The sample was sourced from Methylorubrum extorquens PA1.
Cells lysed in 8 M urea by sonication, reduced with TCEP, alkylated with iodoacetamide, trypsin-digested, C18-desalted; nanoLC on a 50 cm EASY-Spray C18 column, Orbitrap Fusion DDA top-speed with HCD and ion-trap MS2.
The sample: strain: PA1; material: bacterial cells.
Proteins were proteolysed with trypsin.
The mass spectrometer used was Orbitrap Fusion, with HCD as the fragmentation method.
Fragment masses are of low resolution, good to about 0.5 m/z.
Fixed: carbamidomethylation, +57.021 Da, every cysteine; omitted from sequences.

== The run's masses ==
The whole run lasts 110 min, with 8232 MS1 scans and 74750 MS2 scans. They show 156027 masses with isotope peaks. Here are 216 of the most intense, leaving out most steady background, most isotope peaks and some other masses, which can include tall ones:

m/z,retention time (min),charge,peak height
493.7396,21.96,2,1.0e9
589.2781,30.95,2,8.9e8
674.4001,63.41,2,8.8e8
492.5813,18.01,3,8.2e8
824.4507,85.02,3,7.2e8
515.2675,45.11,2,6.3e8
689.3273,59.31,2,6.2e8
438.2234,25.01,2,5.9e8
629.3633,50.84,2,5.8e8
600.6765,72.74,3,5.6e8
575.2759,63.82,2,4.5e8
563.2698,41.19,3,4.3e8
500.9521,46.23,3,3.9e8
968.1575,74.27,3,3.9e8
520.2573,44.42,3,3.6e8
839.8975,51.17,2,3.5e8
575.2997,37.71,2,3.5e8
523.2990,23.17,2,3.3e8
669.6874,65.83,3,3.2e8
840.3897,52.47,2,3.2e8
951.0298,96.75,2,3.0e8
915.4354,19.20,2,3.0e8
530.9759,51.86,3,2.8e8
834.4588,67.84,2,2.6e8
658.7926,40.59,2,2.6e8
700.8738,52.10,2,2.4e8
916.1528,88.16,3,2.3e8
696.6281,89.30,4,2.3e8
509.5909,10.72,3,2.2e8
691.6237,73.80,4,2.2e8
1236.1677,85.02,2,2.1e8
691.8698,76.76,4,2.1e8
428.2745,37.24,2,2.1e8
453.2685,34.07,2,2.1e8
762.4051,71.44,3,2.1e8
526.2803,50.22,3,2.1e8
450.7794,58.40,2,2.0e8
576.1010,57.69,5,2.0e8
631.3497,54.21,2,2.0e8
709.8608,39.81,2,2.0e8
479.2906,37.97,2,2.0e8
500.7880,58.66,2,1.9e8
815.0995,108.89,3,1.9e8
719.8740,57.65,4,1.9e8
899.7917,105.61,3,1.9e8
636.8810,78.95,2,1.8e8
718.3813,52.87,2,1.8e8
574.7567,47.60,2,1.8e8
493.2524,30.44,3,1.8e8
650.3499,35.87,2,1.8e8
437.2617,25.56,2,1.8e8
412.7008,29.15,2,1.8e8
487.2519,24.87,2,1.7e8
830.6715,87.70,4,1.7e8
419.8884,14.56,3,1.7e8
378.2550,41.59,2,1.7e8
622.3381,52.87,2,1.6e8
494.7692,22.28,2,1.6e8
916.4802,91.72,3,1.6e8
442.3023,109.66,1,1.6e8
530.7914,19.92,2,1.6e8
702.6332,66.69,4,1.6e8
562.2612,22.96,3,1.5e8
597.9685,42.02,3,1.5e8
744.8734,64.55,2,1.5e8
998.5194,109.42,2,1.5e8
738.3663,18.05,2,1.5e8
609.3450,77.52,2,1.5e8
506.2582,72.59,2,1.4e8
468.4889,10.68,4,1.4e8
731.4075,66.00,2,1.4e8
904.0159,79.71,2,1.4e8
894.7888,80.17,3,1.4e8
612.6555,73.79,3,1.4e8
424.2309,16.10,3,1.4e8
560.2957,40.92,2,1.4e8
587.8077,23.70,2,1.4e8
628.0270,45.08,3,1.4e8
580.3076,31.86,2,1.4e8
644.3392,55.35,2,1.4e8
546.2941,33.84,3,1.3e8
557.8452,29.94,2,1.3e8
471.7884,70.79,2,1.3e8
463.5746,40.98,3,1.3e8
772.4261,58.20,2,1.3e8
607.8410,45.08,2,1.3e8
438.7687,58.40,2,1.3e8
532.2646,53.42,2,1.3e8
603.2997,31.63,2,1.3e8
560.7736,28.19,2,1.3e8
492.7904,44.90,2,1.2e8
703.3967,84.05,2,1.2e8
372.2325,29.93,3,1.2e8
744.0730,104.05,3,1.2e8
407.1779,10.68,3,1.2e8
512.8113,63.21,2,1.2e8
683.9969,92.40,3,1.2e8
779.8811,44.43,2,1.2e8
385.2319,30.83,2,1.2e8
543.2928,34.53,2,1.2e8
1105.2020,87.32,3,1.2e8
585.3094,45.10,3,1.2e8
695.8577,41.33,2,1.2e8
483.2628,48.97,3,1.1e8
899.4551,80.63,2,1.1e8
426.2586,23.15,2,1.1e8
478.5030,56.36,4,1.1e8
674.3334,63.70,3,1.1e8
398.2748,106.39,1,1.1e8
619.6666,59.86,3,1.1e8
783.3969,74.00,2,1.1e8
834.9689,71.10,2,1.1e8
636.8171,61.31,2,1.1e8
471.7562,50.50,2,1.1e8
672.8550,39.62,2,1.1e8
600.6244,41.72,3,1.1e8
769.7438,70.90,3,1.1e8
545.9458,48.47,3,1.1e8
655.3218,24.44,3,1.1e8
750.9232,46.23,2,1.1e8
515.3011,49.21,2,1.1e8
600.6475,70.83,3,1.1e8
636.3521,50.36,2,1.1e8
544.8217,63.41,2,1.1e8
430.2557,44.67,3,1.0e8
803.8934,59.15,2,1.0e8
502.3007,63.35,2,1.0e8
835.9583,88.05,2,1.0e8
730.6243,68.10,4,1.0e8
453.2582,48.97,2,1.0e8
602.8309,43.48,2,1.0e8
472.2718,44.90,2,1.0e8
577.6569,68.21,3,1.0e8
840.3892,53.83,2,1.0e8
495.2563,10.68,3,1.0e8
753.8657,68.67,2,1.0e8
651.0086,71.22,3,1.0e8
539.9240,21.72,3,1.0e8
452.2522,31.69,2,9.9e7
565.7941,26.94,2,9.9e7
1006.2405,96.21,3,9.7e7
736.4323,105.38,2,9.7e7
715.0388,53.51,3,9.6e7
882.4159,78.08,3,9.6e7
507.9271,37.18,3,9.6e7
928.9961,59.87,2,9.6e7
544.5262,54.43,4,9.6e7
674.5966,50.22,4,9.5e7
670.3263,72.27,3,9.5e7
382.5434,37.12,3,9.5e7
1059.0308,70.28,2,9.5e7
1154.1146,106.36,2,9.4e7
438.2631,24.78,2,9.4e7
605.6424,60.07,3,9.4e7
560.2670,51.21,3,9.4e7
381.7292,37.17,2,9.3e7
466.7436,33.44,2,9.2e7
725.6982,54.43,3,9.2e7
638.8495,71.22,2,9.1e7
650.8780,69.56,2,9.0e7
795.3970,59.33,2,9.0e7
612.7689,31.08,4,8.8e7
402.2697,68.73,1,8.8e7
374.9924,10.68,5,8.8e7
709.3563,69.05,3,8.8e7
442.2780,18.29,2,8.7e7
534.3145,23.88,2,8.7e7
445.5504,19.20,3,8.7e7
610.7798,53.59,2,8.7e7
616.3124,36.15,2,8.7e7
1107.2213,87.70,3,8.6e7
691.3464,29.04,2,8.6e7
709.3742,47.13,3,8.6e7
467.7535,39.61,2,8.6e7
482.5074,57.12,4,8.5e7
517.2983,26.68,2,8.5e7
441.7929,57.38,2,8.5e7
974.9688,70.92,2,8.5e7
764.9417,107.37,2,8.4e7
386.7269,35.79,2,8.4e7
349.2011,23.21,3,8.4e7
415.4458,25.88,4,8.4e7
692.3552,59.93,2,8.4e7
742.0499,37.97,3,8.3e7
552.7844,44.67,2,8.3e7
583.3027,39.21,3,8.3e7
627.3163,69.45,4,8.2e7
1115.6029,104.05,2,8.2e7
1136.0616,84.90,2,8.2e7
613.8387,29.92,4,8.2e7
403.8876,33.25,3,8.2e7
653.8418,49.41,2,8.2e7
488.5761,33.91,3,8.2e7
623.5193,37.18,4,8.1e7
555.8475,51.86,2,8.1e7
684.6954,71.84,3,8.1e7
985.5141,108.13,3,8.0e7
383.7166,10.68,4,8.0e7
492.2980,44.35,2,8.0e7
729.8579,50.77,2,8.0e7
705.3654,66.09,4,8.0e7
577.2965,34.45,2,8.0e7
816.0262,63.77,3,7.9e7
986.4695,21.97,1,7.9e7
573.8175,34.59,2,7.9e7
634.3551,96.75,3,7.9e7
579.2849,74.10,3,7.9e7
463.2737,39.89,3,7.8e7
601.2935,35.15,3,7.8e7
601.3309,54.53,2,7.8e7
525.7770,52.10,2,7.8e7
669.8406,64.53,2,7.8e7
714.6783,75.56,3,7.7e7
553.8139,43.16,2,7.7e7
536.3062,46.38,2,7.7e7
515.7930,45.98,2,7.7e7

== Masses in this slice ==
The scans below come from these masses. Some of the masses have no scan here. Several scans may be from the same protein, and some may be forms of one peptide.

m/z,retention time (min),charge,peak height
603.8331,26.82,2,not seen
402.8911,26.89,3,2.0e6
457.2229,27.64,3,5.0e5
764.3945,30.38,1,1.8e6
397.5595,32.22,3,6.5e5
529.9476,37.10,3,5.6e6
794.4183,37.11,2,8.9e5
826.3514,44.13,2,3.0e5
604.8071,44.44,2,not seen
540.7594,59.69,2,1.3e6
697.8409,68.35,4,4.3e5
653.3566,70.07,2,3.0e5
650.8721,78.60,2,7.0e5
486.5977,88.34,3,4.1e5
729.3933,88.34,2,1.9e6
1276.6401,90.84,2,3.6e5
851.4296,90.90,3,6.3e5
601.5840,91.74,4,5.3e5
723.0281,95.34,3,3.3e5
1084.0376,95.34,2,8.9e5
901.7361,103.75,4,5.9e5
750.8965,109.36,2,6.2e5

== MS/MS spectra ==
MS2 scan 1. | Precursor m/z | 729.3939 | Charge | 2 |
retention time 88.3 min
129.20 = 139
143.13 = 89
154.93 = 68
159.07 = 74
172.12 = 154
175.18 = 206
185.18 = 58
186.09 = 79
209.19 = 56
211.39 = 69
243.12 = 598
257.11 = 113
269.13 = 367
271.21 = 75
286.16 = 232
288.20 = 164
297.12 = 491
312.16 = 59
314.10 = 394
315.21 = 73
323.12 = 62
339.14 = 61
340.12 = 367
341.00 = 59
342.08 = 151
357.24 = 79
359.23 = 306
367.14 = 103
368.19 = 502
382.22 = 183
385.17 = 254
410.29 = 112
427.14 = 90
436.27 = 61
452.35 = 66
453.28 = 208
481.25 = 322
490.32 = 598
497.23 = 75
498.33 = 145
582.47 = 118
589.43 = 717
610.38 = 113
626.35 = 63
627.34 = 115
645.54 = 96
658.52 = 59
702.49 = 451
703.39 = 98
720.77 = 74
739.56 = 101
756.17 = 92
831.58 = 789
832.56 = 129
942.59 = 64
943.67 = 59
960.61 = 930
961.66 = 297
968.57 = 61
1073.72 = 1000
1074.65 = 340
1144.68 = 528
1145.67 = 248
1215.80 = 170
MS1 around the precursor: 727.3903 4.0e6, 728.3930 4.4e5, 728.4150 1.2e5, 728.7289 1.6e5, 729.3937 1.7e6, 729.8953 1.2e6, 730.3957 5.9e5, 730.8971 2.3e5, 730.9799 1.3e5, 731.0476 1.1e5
Explained peaks: 175.18 y1 +R; 288.20 y2 +I; 359.23 y3 +A; 490.32 y4 +M; 589.43 y5 +V; 702.49 y6 +I; 831.58 y7 +E; 960.61 y8 +E; 1073.72 y9 +L; 1144.68 y10 +A; 1215.80 y11 +A; 129.20 b2 +AG; 243.12 b3 +N; 314.10 b4 +A; 385.17 b5 +A; 498.33 b6 +L; 627.34 b7 +E; 968.57 b10 +EIV; 271.21 y2-NH3; 942.59 y8-H2O; 297.12 b4-NH3; 367.14 b5-H2O; 368.19 b5-NH3; 610.38 b7-NH3; 286.16 a4; 357.24 a5; 481.25 b6-NH3 or y8^2; 703.39 y6 iso1; 832.56 y7 iso1; 961.66 y8 iso1; 1074.65 y9 iso1; 1145.67 y10 iso1
Peptide: AGNAALEEIVMAIR
Posterior probability: 99%

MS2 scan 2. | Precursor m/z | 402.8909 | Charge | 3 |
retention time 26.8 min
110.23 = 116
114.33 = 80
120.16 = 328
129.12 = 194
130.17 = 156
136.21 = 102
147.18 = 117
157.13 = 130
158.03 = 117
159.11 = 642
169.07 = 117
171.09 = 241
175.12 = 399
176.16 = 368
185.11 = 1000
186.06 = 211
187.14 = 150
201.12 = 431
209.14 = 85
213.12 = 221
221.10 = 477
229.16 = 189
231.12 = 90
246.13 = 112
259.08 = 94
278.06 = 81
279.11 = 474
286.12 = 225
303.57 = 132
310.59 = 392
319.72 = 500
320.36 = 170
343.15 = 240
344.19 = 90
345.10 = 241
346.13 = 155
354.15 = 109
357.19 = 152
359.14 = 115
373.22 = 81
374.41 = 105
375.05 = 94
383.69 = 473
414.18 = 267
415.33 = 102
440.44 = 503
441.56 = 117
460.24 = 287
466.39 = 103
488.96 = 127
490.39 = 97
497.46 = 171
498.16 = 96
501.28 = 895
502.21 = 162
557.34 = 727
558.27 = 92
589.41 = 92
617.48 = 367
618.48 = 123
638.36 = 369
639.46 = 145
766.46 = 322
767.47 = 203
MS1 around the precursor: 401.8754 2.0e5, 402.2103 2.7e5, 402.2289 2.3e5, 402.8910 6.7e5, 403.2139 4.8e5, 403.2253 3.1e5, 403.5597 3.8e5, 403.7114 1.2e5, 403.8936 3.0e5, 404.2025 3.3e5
Explained peaks: 175.12 y1 +R; 246.13 y2 +A; 343.15 y3 +P; 414.18 y4 +A; 501.28 y5 +S; 638.36 y6 +H; 319.72 y6^2; 766.46 y8 +GA; 383.69 y8^2; 440.44 y9^2 +I; 213.12 b2 +LV; 157.13 y1-H2O; 229.16 y2-NH3; 185.11 a2; 415.33 y4 iso1; 502.21 y5 iso1; 639.46 y6 iso1; 767.47 y8 iso1
Peptide: LVDIGAHSAPAR
Posterior probability: 99%

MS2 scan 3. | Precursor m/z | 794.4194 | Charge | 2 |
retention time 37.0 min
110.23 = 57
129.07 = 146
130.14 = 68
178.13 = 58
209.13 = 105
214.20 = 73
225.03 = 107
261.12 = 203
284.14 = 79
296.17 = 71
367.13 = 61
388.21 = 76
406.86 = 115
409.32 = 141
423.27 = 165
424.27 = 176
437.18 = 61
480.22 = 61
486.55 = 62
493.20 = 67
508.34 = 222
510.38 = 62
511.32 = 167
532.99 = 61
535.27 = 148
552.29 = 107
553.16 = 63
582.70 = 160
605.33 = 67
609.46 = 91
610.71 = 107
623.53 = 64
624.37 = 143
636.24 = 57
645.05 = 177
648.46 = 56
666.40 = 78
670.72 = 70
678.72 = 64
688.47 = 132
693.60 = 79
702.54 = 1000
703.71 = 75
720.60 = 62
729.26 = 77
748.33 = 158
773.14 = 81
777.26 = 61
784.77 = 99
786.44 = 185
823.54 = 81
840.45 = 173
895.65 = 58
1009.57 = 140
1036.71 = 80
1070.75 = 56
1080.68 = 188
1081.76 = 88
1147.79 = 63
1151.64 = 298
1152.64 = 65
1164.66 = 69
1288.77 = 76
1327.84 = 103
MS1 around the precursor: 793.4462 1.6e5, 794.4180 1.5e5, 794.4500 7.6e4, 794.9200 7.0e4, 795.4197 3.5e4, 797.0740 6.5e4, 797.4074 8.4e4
Explained peaks: 261.12 y2 +NK; 424.27 y3 +Y; 552.29 y4 +Q; 748.33 y6 +PV; 895.65 y7 +F; 1009.57 y8 +N; 1080.68 y9 +A; 1151.64 y10 +A; 1288.77 y11 +H; 645.05 y11^2; 688.47 y12^2 +S; 437.18 b4; 508.34 b5 +A; 840.45 b8 +ANF; 1036.71 b10 +PV; 1164.66 b11 +Q; 1327.84 b12 +Y; 129.07 y1-H2O; 535.27 y4-NH3; 823.54 b8-NH3; 409.32 a4; 110.23 imm(H); 1081.76 y9 iso1; 1152.64 y10 iso1
Peptide: LVSHAANFPVQYNK
Posterior probability: 99%

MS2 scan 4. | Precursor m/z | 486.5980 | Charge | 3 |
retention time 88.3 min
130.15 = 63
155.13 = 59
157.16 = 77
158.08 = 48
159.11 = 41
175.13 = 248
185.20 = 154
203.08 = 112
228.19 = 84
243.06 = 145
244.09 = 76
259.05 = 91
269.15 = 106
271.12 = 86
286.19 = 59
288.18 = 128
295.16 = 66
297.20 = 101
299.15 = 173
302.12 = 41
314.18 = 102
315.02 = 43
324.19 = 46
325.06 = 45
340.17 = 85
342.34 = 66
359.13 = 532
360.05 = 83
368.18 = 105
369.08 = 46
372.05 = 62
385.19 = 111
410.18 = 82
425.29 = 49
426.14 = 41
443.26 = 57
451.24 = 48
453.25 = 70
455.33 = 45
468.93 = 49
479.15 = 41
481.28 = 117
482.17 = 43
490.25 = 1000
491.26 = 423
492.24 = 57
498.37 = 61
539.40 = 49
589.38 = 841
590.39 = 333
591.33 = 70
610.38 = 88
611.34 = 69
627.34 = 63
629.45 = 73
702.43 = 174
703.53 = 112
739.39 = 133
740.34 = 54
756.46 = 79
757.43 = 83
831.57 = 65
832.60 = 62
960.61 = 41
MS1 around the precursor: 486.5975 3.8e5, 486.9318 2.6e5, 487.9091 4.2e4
The same neutral mass as scan 1, in a different charge state and at about the same time. The peaks in common include scan 1's y1, y2, y3, y4, y5, y6, y7 and y8.
Explained peaks: 175.13 y1 +R; 288.18 y2 +I; 359.13 y3 +A; 490.25 y4 +M; 589.38 y5 +V; 295.16 y5^2; 702.43 y6 +I; 831.57 y7 +E; 960.61 y8 +E; 243.06 b3 +AGN; 314.18 b4 +A; 385.19 b5 +A; 498.37 b6 +L; 627.34 b7 +E; 756.46 b8 +E; 157.16 y1-H2O; 271.12 y2-NH3; 297.20 b4-NH3; 368.18 b5-NH3; 360.05 y3 iso1; 491.26 y4 iso1; 590.39 y5 iso1
Peptide: AGNAALEEIVMAIR
Posterior probability: 99%

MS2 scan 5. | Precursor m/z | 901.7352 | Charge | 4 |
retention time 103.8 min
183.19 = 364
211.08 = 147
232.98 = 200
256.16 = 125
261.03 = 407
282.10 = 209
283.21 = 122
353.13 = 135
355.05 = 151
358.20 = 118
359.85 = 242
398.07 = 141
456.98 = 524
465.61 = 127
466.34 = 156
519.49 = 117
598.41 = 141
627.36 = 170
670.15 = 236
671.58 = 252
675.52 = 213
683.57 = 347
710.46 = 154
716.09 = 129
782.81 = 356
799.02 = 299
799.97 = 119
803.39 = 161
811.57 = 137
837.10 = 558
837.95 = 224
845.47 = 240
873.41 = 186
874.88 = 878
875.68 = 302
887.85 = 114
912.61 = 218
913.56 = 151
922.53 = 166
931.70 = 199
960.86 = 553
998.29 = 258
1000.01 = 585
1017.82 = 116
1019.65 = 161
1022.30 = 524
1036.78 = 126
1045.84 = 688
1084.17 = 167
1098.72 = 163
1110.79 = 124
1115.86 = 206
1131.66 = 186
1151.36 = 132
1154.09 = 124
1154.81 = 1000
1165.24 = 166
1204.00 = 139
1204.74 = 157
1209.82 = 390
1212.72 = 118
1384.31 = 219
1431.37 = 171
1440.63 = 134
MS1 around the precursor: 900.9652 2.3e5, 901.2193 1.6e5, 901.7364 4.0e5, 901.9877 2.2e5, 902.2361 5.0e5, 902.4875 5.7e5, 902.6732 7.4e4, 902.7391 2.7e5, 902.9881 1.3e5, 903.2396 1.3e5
Explained peaks: 359.85 y6^2; 912.61 y8 +PP; 456.98 y8^2; 1209.82 y11 +PLS; 782.81 y14^2 +PEK; 874.88 y16^2 +PS; 1000.01 y18^2 +HL; 1154.09 y21^2 +PVI; 1204.00 y22^2 +V; 998.29 y27^3; 261.03 b2 +ME; 358.20 b3 +P; 811.57 a8; 913.56 y8 iso1
Peptide: MEPIAALLEDDVPVIHLPSPEKPLSPPIVAMER
Posterior probability: 90%

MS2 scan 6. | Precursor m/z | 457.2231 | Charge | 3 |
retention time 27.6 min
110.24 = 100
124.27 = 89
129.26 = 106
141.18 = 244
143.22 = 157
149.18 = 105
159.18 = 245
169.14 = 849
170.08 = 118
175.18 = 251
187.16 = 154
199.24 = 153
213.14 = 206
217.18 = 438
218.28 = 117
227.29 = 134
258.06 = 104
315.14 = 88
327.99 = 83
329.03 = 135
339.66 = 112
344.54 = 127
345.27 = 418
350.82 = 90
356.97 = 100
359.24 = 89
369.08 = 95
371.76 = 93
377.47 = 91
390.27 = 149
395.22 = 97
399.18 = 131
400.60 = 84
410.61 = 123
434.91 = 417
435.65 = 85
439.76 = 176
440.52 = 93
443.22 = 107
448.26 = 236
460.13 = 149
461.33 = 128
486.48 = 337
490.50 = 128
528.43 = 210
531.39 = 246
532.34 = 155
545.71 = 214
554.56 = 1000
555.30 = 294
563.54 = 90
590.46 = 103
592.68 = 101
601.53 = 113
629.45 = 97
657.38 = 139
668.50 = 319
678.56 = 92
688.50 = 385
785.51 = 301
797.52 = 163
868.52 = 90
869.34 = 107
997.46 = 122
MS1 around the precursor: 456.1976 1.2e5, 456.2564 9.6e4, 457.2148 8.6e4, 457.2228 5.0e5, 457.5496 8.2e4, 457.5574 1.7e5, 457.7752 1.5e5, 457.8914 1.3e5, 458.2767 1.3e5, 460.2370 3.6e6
Explained peaks: 175.18 y1 +R; 345.27 y3 +GL; 531.39 y5 +AD; 668.50 y6 +H; 797.52 y7 +E; 399.18 y7^2; 868.52 y8 +A; 434.91 y8^2; 997.46 y9 +E; 563.54 y10^2 +Q; 554.56 y10-H2O^2; 555.30 b5-H2O; 217.18 a2; 110.24 imm(H)
Peptide: LMQEAEHADGLR
Posterior probability: 99%

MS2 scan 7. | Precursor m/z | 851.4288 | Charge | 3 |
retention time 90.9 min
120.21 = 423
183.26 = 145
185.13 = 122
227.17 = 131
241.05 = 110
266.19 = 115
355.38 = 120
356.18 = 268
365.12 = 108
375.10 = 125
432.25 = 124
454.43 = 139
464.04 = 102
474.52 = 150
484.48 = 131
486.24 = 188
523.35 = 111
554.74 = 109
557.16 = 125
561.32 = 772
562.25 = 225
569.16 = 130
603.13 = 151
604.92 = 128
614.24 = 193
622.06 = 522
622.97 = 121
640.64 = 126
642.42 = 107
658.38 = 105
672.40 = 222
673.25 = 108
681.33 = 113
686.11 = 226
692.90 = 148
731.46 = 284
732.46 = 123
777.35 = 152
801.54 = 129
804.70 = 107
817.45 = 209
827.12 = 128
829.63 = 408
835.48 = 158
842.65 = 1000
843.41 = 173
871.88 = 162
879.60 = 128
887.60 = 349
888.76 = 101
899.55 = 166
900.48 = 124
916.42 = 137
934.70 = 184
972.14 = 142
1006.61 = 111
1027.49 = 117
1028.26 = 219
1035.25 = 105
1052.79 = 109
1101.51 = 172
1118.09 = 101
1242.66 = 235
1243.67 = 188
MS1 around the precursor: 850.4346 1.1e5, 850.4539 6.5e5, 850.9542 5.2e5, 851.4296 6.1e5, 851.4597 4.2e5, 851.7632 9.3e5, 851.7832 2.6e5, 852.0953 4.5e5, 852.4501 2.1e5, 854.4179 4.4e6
Explained peaks: 365.12 y3 +SMK; 183.26 y3^2; 561.32 y5 +PV; 731.46 y7 +GI; 887.60 y9 +GV; 1242.66 y12 +PEE; 622.06 y12^2; 672.40 y13^2 +T; 835.48 b8; 817.45 b8-H2O; 916.42 b9-H2O or y17^2; 120.21 imm(F); 562.25 y5 iso1; 732.46 y7 iso1; 888.76 y9 iso1; 1243.67 y12 iso1
Peptide: NGSQSTFIVFQTPEEGVGIPVSMK
Posterior probability: 90%

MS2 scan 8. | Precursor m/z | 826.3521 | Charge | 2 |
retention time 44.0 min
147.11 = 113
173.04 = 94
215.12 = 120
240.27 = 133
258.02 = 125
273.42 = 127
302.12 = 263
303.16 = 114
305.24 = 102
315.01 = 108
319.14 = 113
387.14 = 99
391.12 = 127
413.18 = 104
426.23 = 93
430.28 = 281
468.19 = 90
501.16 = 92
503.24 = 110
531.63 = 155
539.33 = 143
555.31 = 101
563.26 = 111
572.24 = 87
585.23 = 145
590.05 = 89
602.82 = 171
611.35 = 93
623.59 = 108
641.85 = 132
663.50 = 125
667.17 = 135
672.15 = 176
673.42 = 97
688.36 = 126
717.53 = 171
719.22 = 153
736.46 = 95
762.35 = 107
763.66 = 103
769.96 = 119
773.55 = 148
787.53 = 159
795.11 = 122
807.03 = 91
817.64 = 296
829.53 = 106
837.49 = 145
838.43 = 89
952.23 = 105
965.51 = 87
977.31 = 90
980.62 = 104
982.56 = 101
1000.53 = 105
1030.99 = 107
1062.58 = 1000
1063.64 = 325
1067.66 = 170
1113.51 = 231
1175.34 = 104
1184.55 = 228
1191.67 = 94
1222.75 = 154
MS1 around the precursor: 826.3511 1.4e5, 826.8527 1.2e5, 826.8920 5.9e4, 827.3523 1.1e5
Explained peaks: 147.11 y1 +K; 391.12 y3 +DE; 736.46 y6 +MTL; 837.49 y7 +T; 965.51 y9 +GA; 1062.58 y10 +P; 1222.75 y11 +C; 173.04 b2 +DG; 302.12 b3 +E; 430.28 b4 +Q; 413.18 b4-NH3; 572.24 b5-H2O; 817.64 precursor-H2O^2; 838.43 y7 iso1; 1063.64 y10 iso1
Peptide: DGEQCPGATMTLDEK
Posterior probability: 99%

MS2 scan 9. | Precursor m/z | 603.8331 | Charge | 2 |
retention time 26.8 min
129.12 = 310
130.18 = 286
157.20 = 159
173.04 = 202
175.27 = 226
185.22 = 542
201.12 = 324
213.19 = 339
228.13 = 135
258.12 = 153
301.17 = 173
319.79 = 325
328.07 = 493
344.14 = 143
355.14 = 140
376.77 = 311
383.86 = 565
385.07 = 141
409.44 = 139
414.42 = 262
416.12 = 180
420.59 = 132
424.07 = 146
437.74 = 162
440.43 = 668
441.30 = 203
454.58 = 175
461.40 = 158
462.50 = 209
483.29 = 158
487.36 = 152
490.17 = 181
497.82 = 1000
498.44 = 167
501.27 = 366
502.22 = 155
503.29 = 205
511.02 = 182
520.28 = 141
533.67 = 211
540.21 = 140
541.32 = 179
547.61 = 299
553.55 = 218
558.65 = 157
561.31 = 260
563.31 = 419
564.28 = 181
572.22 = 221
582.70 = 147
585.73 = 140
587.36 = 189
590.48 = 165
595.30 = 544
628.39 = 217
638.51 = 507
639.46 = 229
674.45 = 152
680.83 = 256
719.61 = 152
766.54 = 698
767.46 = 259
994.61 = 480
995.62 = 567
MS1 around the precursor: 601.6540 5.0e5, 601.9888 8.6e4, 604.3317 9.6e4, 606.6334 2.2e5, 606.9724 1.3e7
Same neutral mass as scan 2, in a different charge state and at about the same time. The peaks in common include scan 2's y1, y4, y5, y6, y6^2, y8, y8^2 and y9^2.
Explained peaks: 175.27 y1 +R; 414.42 y4 +APA; 501.27 y5 +S; 638.51 y6 +H; 319.79 y6^2; 766.54 y8 +GA; 383.86 y8^2; 440.43 y9^2 +I; 994.61 y10 +D; 497.82 y10^2; 547.61 y11^2 +V; 213.19 b2 +LV; 328.07 b3 +D; 498.44 b5 +IG; 157.20 y1-H2O; 483.29 y5-H2O; 185.22 a2; 595.30 precursor-H2O^2; 502.22 y5 iso1; 639.46 y6 iso1; 767.46 y8 iso1
Peptide: LVDIGAHSAPAR
Posterior probability: 99%

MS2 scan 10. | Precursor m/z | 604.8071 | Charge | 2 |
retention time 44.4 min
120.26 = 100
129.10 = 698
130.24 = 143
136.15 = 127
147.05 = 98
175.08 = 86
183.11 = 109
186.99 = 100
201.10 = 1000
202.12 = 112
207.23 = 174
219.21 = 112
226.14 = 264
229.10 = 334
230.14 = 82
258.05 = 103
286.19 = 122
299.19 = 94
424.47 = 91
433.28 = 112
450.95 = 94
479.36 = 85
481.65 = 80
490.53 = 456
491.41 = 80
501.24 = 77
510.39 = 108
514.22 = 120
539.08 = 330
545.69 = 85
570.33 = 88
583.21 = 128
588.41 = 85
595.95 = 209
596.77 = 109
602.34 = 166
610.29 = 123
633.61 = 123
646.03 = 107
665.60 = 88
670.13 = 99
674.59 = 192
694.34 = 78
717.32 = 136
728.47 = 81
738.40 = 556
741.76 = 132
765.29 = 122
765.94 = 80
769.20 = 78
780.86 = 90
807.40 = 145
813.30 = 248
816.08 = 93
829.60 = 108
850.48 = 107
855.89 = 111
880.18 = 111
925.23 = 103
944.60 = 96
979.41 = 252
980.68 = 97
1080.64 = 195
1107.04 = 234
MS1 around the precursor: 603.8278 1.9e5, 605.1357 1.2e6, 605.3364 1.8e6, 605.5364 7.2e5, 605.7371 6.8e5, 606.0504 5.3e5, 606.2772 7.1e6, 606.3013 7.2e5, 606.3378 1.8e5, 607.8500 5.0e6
Explained peaks: 175.08 y1 +R; 602.34 y4 +WQL; 717.32 y5 +D; 979.41 y7 +FD; 490.53 y7^2; 1080.64 y8 +T; 595.95 precursor-H2O^2; 120.26 imm(F)
Peptide: KTFDDWQLR
Posterior probability: 90%

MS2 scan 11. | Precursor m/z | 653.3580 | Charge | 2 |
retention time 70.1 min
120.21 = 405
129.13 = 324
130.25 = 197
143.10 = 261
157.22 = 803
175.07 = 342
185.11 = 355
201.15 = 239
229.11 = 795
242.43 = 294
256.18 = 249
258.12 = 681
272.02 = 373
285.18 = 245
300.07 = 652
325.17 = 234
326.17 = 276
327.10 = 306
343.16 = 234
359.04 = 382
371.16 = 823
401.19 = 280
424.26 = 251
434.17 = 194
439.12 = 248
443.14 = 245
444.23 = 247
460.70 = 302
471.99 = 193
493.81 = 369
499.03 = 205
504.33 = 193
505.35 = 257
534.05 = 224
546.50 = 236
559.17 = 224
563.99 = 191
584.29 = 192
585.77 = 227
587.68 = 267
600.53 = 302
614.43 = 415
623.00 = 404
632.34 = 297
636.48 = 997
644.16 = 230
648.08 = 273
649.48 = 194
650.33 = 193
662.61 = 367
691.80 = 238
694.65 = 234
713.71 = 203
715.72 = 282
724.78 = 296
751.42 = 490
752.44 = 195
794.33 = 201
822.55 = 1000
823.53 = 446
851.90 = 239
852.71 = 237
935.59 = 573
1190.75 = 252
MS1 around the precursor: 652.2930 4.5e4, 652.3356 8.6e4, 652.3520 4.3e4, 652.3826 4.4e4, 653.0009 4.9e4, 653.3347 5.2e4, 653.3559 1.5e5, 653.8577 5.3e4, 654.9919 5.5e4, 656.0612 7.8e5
Explained peaks: 636.48 y6; 751.42 y7 +D; 822.55 y8 +A; 935.59 y9 +L; 229.11 b2 +ID; 300.07 b3 +A; 371.16 b4 +A; 129.13 y1-H2O; 201.15 a2; 272.02 a3; 343.16 a4; 120.21 imm(F); 752.44 y7 iso1; 823.53 y8 iso1
Peptide: IDAALADGTAFLK
Posterior probability: 90%

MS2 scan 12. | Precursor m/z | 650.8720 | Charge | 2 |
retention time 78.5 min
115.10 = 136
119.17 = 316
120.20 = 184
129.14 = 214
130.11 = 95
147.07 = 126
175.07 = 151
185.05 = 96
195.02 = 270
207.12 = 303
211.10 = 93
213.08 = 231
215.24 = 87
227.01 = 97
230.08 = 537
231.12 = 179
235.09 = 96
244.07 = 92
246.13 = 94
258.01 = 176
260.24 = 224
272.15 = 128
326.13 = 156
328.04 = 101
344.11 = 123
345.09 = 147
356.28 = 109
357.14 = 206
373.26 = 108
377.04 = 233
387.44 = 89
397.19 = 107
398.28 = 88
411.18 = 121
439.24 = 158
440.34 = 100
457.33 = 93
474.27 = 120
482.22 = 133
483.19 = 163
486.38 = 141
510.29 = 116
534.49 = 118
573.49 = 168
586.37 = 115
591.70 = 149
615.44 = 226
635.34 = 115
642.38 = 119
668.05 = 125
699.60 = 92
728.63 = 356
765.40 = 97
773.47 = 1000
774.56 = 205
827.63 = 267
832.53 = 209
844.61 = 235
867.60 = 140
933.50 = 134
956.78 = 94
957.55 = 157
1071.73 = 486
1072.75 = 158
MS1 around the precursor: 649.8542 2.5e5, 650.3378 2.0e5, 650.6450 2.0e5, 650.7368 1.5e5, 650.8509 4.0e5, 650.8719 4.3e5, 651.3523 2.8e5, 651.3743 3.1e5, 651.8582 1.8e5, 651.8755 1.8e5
Explained peaks: 147.07 y1 +K; 260.24 y2 +L; 373.26 y3 +I; 486.38 y4 +I; 615.44 y5 +E; 728.63 y6 +I; 827.63 y7 +V; 956.78 y8 +E; 1071.73 y9 +D; 230.08 b2 +TQ; 345.09 b3 +D; 474.27 b4 +E; 129.14 y1-H2O; 213.08 b2-NH3; 1072.75 y9 iso1
Peptide: TQDEVIEIILK
Posterior probability: 99%

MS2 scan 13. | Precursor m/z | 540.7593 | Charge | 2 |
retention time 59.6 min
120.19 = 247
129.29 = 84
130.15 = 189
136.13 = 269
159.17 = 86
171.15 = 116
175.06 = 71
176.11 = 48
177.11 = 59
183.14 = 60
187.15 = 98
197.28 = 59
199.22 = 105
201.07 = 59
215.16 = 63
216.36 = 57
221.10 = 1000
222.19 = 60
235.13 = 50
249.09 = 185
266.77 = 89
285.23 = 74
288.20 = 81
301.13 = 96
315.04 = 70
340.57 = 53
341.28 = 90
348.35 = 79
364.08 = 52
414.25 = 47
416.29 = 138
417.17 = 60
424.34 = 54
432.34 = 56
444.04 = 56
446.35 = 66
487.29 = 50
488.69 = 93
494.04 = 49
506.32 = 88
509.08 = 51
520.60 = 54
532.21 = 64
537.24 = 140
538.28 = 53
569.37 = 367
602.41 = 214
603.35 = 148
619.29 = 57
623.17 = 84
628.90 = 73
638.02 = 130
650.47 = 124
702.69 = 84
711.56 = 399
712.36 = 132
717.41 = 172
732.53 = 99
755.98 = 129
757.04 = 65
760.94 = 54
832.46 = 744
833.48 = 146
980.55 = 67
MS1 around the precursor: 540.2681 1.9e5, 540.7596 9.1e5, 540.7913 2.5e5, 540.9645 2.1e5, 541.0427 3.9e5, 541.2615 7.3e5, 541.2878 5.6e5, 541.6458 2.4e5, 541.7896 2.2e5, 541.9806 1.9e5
Against scan 10, this peptide measures about 128.10 Da lighter. The peaks in common include scan 10's y1, y4 and y5.
Explained peaks: 175.06 y1 +R; 288.20 y2 +L; 416.29 y3 +Q; 602.41 y4 +W; 717.41 y5 +D; 832.46 y6 +D; 249.09 b2 +TF; 364.08 b3 +D; 221.10 a2; 120.19 imm(F); 159.17 imm(W); 833.48 y6 iso1
Peptide: TFDDWQLR
Posterior probability: 99%

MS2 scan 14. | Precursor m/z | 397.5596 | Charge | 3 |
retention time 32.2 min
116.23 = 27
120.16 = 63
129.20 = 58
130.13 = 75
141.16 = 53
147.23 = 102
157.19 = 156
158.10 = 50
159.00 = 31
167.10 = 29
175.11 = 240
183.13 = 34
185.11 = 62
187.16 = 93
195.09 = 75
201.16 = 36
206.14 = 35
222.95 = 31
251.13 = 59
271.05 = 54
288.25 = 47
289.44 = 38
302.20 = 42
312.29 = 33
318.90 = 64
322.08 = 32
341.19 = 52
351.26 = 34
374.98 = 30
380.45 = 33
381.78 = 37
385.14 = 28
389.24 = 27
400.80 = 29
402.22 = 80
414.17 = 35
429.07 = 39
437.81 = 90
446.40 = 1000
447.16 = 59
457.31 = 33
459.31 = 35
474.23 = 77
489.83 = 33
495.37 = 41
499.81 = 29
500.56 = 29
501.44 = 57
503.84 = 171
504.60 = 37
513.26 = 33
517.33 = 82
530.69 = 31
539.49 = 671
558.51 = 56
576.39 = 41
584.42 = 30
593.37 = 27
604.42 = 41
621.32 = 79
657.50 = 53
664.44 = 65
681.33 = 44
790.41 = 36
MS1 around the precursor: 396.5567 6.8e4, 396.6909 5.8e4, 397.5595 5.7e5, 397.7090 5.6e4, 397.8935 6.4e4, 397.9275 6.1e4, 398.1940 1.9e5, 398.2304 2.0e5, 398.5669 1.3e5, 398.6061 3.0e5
Explained peaks: 175.11 y1 +R; 288.25 y2 +L; 621.32 y5 +GYL; 446.40 y7^2 +NR; 503.84 y8^2 +D; 539.49 y9^2 +A; 185.11 b2 +IA; 414.17 b4 +DN; 790.41 b7 +RGY; 157.19 a2 or y1-H2O
Peptide: IADNRGYLLR
Posterior probability: 99%

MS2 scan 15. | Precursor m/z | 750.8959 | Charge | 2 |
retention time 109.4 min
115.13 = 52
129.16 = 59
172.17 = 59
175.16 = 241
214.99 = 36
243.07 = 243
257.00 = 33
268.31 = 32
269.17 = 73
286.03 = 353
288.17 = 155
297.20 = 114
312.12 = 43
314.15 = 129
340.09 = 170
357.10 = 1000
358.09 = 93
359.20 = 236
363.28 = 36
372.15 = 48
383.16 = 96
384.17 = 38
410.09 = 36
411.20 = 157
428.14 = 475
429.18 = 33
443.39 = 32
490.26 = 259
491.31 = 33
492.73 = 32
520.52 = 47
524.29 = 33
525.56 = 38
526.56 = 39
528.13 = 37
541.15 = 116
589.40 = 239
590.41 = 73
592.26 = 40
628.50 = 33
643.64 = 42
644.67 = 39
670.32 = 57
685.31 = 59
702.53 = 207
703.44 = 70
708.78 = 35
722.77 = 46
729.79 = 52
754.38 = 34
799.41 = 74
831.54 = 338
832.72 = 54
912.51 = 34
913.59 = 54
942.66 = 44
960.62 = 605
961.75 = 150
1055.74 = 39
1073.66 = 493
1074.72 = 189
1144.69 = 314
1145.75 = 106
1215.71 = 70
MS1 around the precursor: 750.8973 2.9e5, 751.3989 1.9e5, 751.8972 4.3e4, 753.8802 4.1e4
Compared with scan 1, the neutral mass is about 43.00 Da heavier. Recurring here: that scan's y4, y5, y6, y7, y8, y9, y10 and y11. Moved by the same mass: that scan's b2 to 172.17, b3 to 286.03, b4 to 357.10, b5 to 428.14, b6 to 541.15.
Explained peaks: 175.16 y1 +R; 288.17 y2 +I; 359.20 y3 +A; 490.26 y4 +M; 589.40 y5 +V; 702.53 y6 +I; 831.54 y7 +E; 960.62 y8 +E; 1073.66 y9 +L; 1144.69 y10 +A; 1215.71 y11 +A; 115.13 b1 +(+43.01)-A; 172.17 b2 +G; 286.03 b3 +N; 357.10 b4 +A; 428.14 b5 +A; 541.15 b6 +L; 670.32 b7 +E; 799.41 b8 +E; 912.51 b9 +I; 942.66 y8-H2O; 1055.74 y9-H2O; 268.31 b3-H2O; 269.17 b3-NH3; 340.09 b4-NH3; 410.09 b5-H2O; 411.20 b5-NH3; 524.29 b6-NH3; 358.09 b4 iso1; 429.18 b5 iso1; 491.31 y4 iso1; 590.41 y5 iso1; 703.44 y6 iso1; 832.72 y7 iso1; 961.75 y8 iso1; 1074.72 y9 iso1; 1145.75 y10 iso1
Peptide: (+43.01)-AGNAALEEIVMAIR
Posterior probability: 85%

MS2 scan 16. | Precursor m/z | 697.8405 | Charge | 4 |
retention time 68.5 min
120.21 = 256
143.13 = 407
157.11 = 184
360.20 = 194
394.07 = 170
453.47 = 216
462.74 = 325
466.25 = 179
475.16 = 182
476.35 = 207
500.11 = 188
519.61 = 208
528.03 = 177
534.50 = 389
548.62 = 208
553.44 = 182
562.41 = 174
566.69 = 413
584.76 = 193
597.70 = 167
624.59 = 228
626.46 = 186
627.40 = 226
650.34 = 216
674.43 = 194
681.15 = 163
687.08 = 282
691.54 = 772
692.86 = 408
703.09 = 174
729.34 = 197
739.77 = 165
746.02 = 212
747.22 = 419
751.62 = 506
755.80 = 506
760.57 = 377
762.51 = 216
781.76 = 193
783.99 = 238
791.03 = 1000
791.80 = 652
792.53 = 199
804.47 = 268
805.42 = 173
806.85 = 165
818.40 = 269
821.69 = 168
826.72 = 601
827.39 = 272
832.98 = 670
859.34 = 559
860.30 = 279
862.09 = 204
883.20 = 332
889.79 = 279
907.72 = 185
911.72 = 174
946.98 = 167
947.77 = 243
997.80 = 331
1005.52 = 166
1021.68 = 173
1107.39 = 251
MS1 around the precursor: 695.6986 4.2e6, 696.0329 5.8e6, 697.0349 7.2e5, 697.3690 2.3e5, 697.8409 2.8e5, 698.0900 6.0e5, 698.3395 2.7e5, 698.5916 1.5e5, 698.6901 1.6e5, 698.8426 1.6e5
Explained peaks: 475.16 y4; 562.41 y5 +S; 584.76 y10^2; 691.54 y12^2 +GR; 755.80 y13^2 +Q; 791.03 y14^2 +A; 826.72 y15^2 +A; 862.09 y16^2 +A; 1021.68 y19^2 +GFD; 783.99 y22^3 +HGL; 821.69 y23^3 +L; 883.20 y25^3 +AI; 143.13 b2 +AA; 804.47 b9; 476.35 b10^2 +F; 157.11 y1-H2O; 859.34 b18^2 or y24^3; 120.21 imm(F); 805.42 b9 iso1
Peptide: AAAILHGLGFDAAAQGRPCSDFSGGWR
Posterior probability: 99%

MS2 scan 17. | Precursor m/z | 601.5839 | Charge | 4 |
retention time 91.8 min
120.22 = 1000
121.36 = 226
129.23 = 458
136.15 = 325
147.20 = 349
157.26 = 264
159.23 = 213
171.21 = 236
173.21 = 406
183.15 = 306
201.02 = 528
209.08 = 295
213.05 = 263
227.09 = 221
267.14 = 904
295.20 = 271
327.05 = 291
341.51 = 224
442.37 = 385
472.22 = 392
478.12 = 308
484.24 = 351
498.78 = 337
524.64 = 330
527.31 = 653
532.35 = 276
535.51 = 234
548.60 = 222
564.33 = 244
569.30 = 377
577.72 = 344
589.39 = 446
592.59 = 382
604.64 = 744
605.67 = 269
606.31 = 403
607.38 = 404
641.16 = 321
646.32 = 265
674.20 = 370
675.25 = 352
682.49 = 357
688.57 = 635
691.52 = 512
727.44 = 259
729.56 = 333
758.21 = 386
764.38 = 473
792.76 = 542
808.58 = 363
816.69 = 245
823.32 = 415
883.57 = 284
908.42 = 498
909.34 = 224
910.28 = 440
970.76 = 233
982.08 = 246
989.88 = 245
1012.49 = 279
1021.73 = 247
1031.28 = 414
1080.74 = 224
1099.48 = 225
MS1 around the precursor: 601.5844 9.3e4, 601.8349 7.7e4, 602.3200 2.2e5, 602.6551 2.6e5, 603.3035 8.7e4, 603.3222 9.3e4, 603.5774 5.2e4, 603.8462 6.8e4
Explained peaks: 147.20 y1 +K; 532.35 y5; 1021.73 y10; 604.64 y12^2 +AD; 564.33 y17^3; 910.28 y18^2 +K; 607.38 y18^3; 1031.28 y20^2 +IE; 764.38 y23^3 +SAA; 201.02 b2 +LS; 1012.49 b10; 173.21 a2; 120.22 imm(F)
Peptide: LSAAIEKIDAALADGTAFLKDAAK
Posterior probability: 99%

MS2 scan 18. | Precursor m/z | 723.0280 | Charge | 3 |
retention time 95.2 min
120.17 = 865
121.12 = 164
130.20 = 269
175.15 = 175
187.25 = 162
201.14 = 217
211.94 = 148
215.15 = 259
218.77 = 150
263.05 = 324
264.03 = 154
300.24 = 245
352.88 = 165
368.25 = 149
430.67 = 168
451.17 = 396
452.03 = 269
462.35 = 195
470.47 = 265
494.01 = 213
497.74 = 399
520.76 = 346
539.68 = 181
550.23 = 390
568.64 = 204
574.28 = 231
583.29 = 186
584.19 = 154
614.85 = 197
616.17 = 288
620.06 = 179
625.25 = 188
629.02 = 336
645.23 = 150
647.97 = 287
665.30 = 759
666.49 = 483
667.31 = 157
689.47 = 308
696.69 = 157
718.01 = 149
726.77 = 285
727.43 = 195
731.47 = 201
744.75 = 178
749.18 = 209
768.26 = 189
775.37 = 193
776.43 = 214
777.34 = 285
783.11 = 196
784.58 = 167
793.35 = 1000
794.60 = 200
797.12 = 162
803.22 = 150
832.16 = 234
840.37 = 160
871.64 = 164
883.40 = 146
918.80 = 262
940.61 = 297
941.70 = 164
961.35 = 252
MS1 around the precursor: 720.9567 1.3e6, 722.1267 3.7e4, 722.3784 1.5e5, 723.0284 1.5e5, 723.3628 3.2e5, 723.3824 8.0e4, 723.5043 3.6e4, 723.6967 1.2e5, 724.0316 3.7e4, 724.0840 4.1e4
Explained peaks: 175.15 y1 +R; 451.17 y3 +FE; 550.23 y4 +V; 665.30 y5 +D; 793.35 y6 +Q; 300.24 b3 +LGE; 583.29 b6 +LGI; 775.37 y6-H2O; 120.17 imm(F)
Peptide: LGELGISLSDNQFQDVFER
Posterior probability: 99%

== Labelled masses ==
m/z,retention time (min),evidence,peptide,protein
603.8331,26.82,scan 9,LVDIGAHSAPAR,ABC transporter related (B7KQ15)
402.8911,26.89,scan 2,LVDIGAHSAPAR,ABC transporter related (B7KQ15)
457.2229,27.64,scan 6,LMQEAEHADGLR,ABC transporter related (B7KQ15)
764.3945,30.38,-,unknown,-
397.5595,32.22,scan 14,IADNRGYLLR,Invasion associated locus B family protein (A0A2N9AYD7)
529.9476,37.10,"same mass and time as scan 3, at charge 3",LVSHAANFPVQYNK,leuA
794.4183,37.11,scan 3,LVSHAANFPVQYNK,leuA
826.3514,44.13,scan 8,DGEQCPGATMTLDEK,leuA
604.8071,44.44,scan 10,KTFDDWQLR,Invasion associated locus B family protein (A0A2N9AYD7)
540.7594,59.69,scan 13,TFDDWQLR,Invasion associated locus B family protein (A0A2N9AYD7)
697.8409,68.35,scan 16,AAAILHGLGFDAAAQGRPCSDFSGGWR,ABC transporter related (B7KQ15)
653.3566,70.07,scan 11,IDAALADGTAFLK,ABC transporter related (B7KQ15)
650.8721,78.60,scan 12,TQDEVIEIILK,leuA
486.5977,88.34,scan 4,AGNAALEEIVMAIR,leuA
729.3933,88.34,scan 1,AGNAALEEIVMAIR,leuA
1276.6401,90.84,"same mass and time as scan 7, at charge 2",NGSQSTFIVFQTPEEGVGIPVSMK,Invasion associated locus B family protein (A0A2N9AYD7)
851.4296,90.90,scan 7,NGSQSTFIVFQTPEEGVGIPVSMK,Invasion associated locus B family protein (A0A2N9AYD7)
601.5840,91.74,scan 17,LSAAIEKIDAALADGTAFLKDAAK,ABC transporter related (B7KQ15)
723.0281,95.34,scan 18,LGELGISLSDNQFQDVFER,leuA
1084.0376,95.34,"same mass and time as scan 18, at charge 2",LGELGISLSDNQFQDVFER,leuA
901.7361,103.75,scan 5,MEPIAALLEDDVPVIHLPSPEKPLSPPIVAMER,ABC transporter related (B7KQ15)
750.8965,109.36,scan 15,(+43.01)-AGNAALEEIVMAIR,leuA

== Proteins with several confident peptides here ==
- Scans 1, 3, 4, 8, 12, 15 and 18: 5 peptides of 2-isopropylmalate synthase (leuA, A0A2N9AQT8, Methylorubrum extorquens). These scans cover residues 21-35, 121-131, 243-256, 279-292 and 348-366 of its 520 residues.
- Scans 2, 5, 6, 9, 11, 16 and 17: 6 peptides of ABC transporter related (Mchl_4634, B7KQ15, Methylorubrum extorquens). These scans cover residues 94-105, 113-151, 282-314 and 565-588 of its 621 residues.
- Scans 7, 10, 13 and 14: 4 peptides of Invasion associated locus B family protein (TK0001_5749, A0A2N9AYD7, Methylorubrum extorquens). These scans cover residues 44-52, 87-96 and 147-170 of its 180 residues.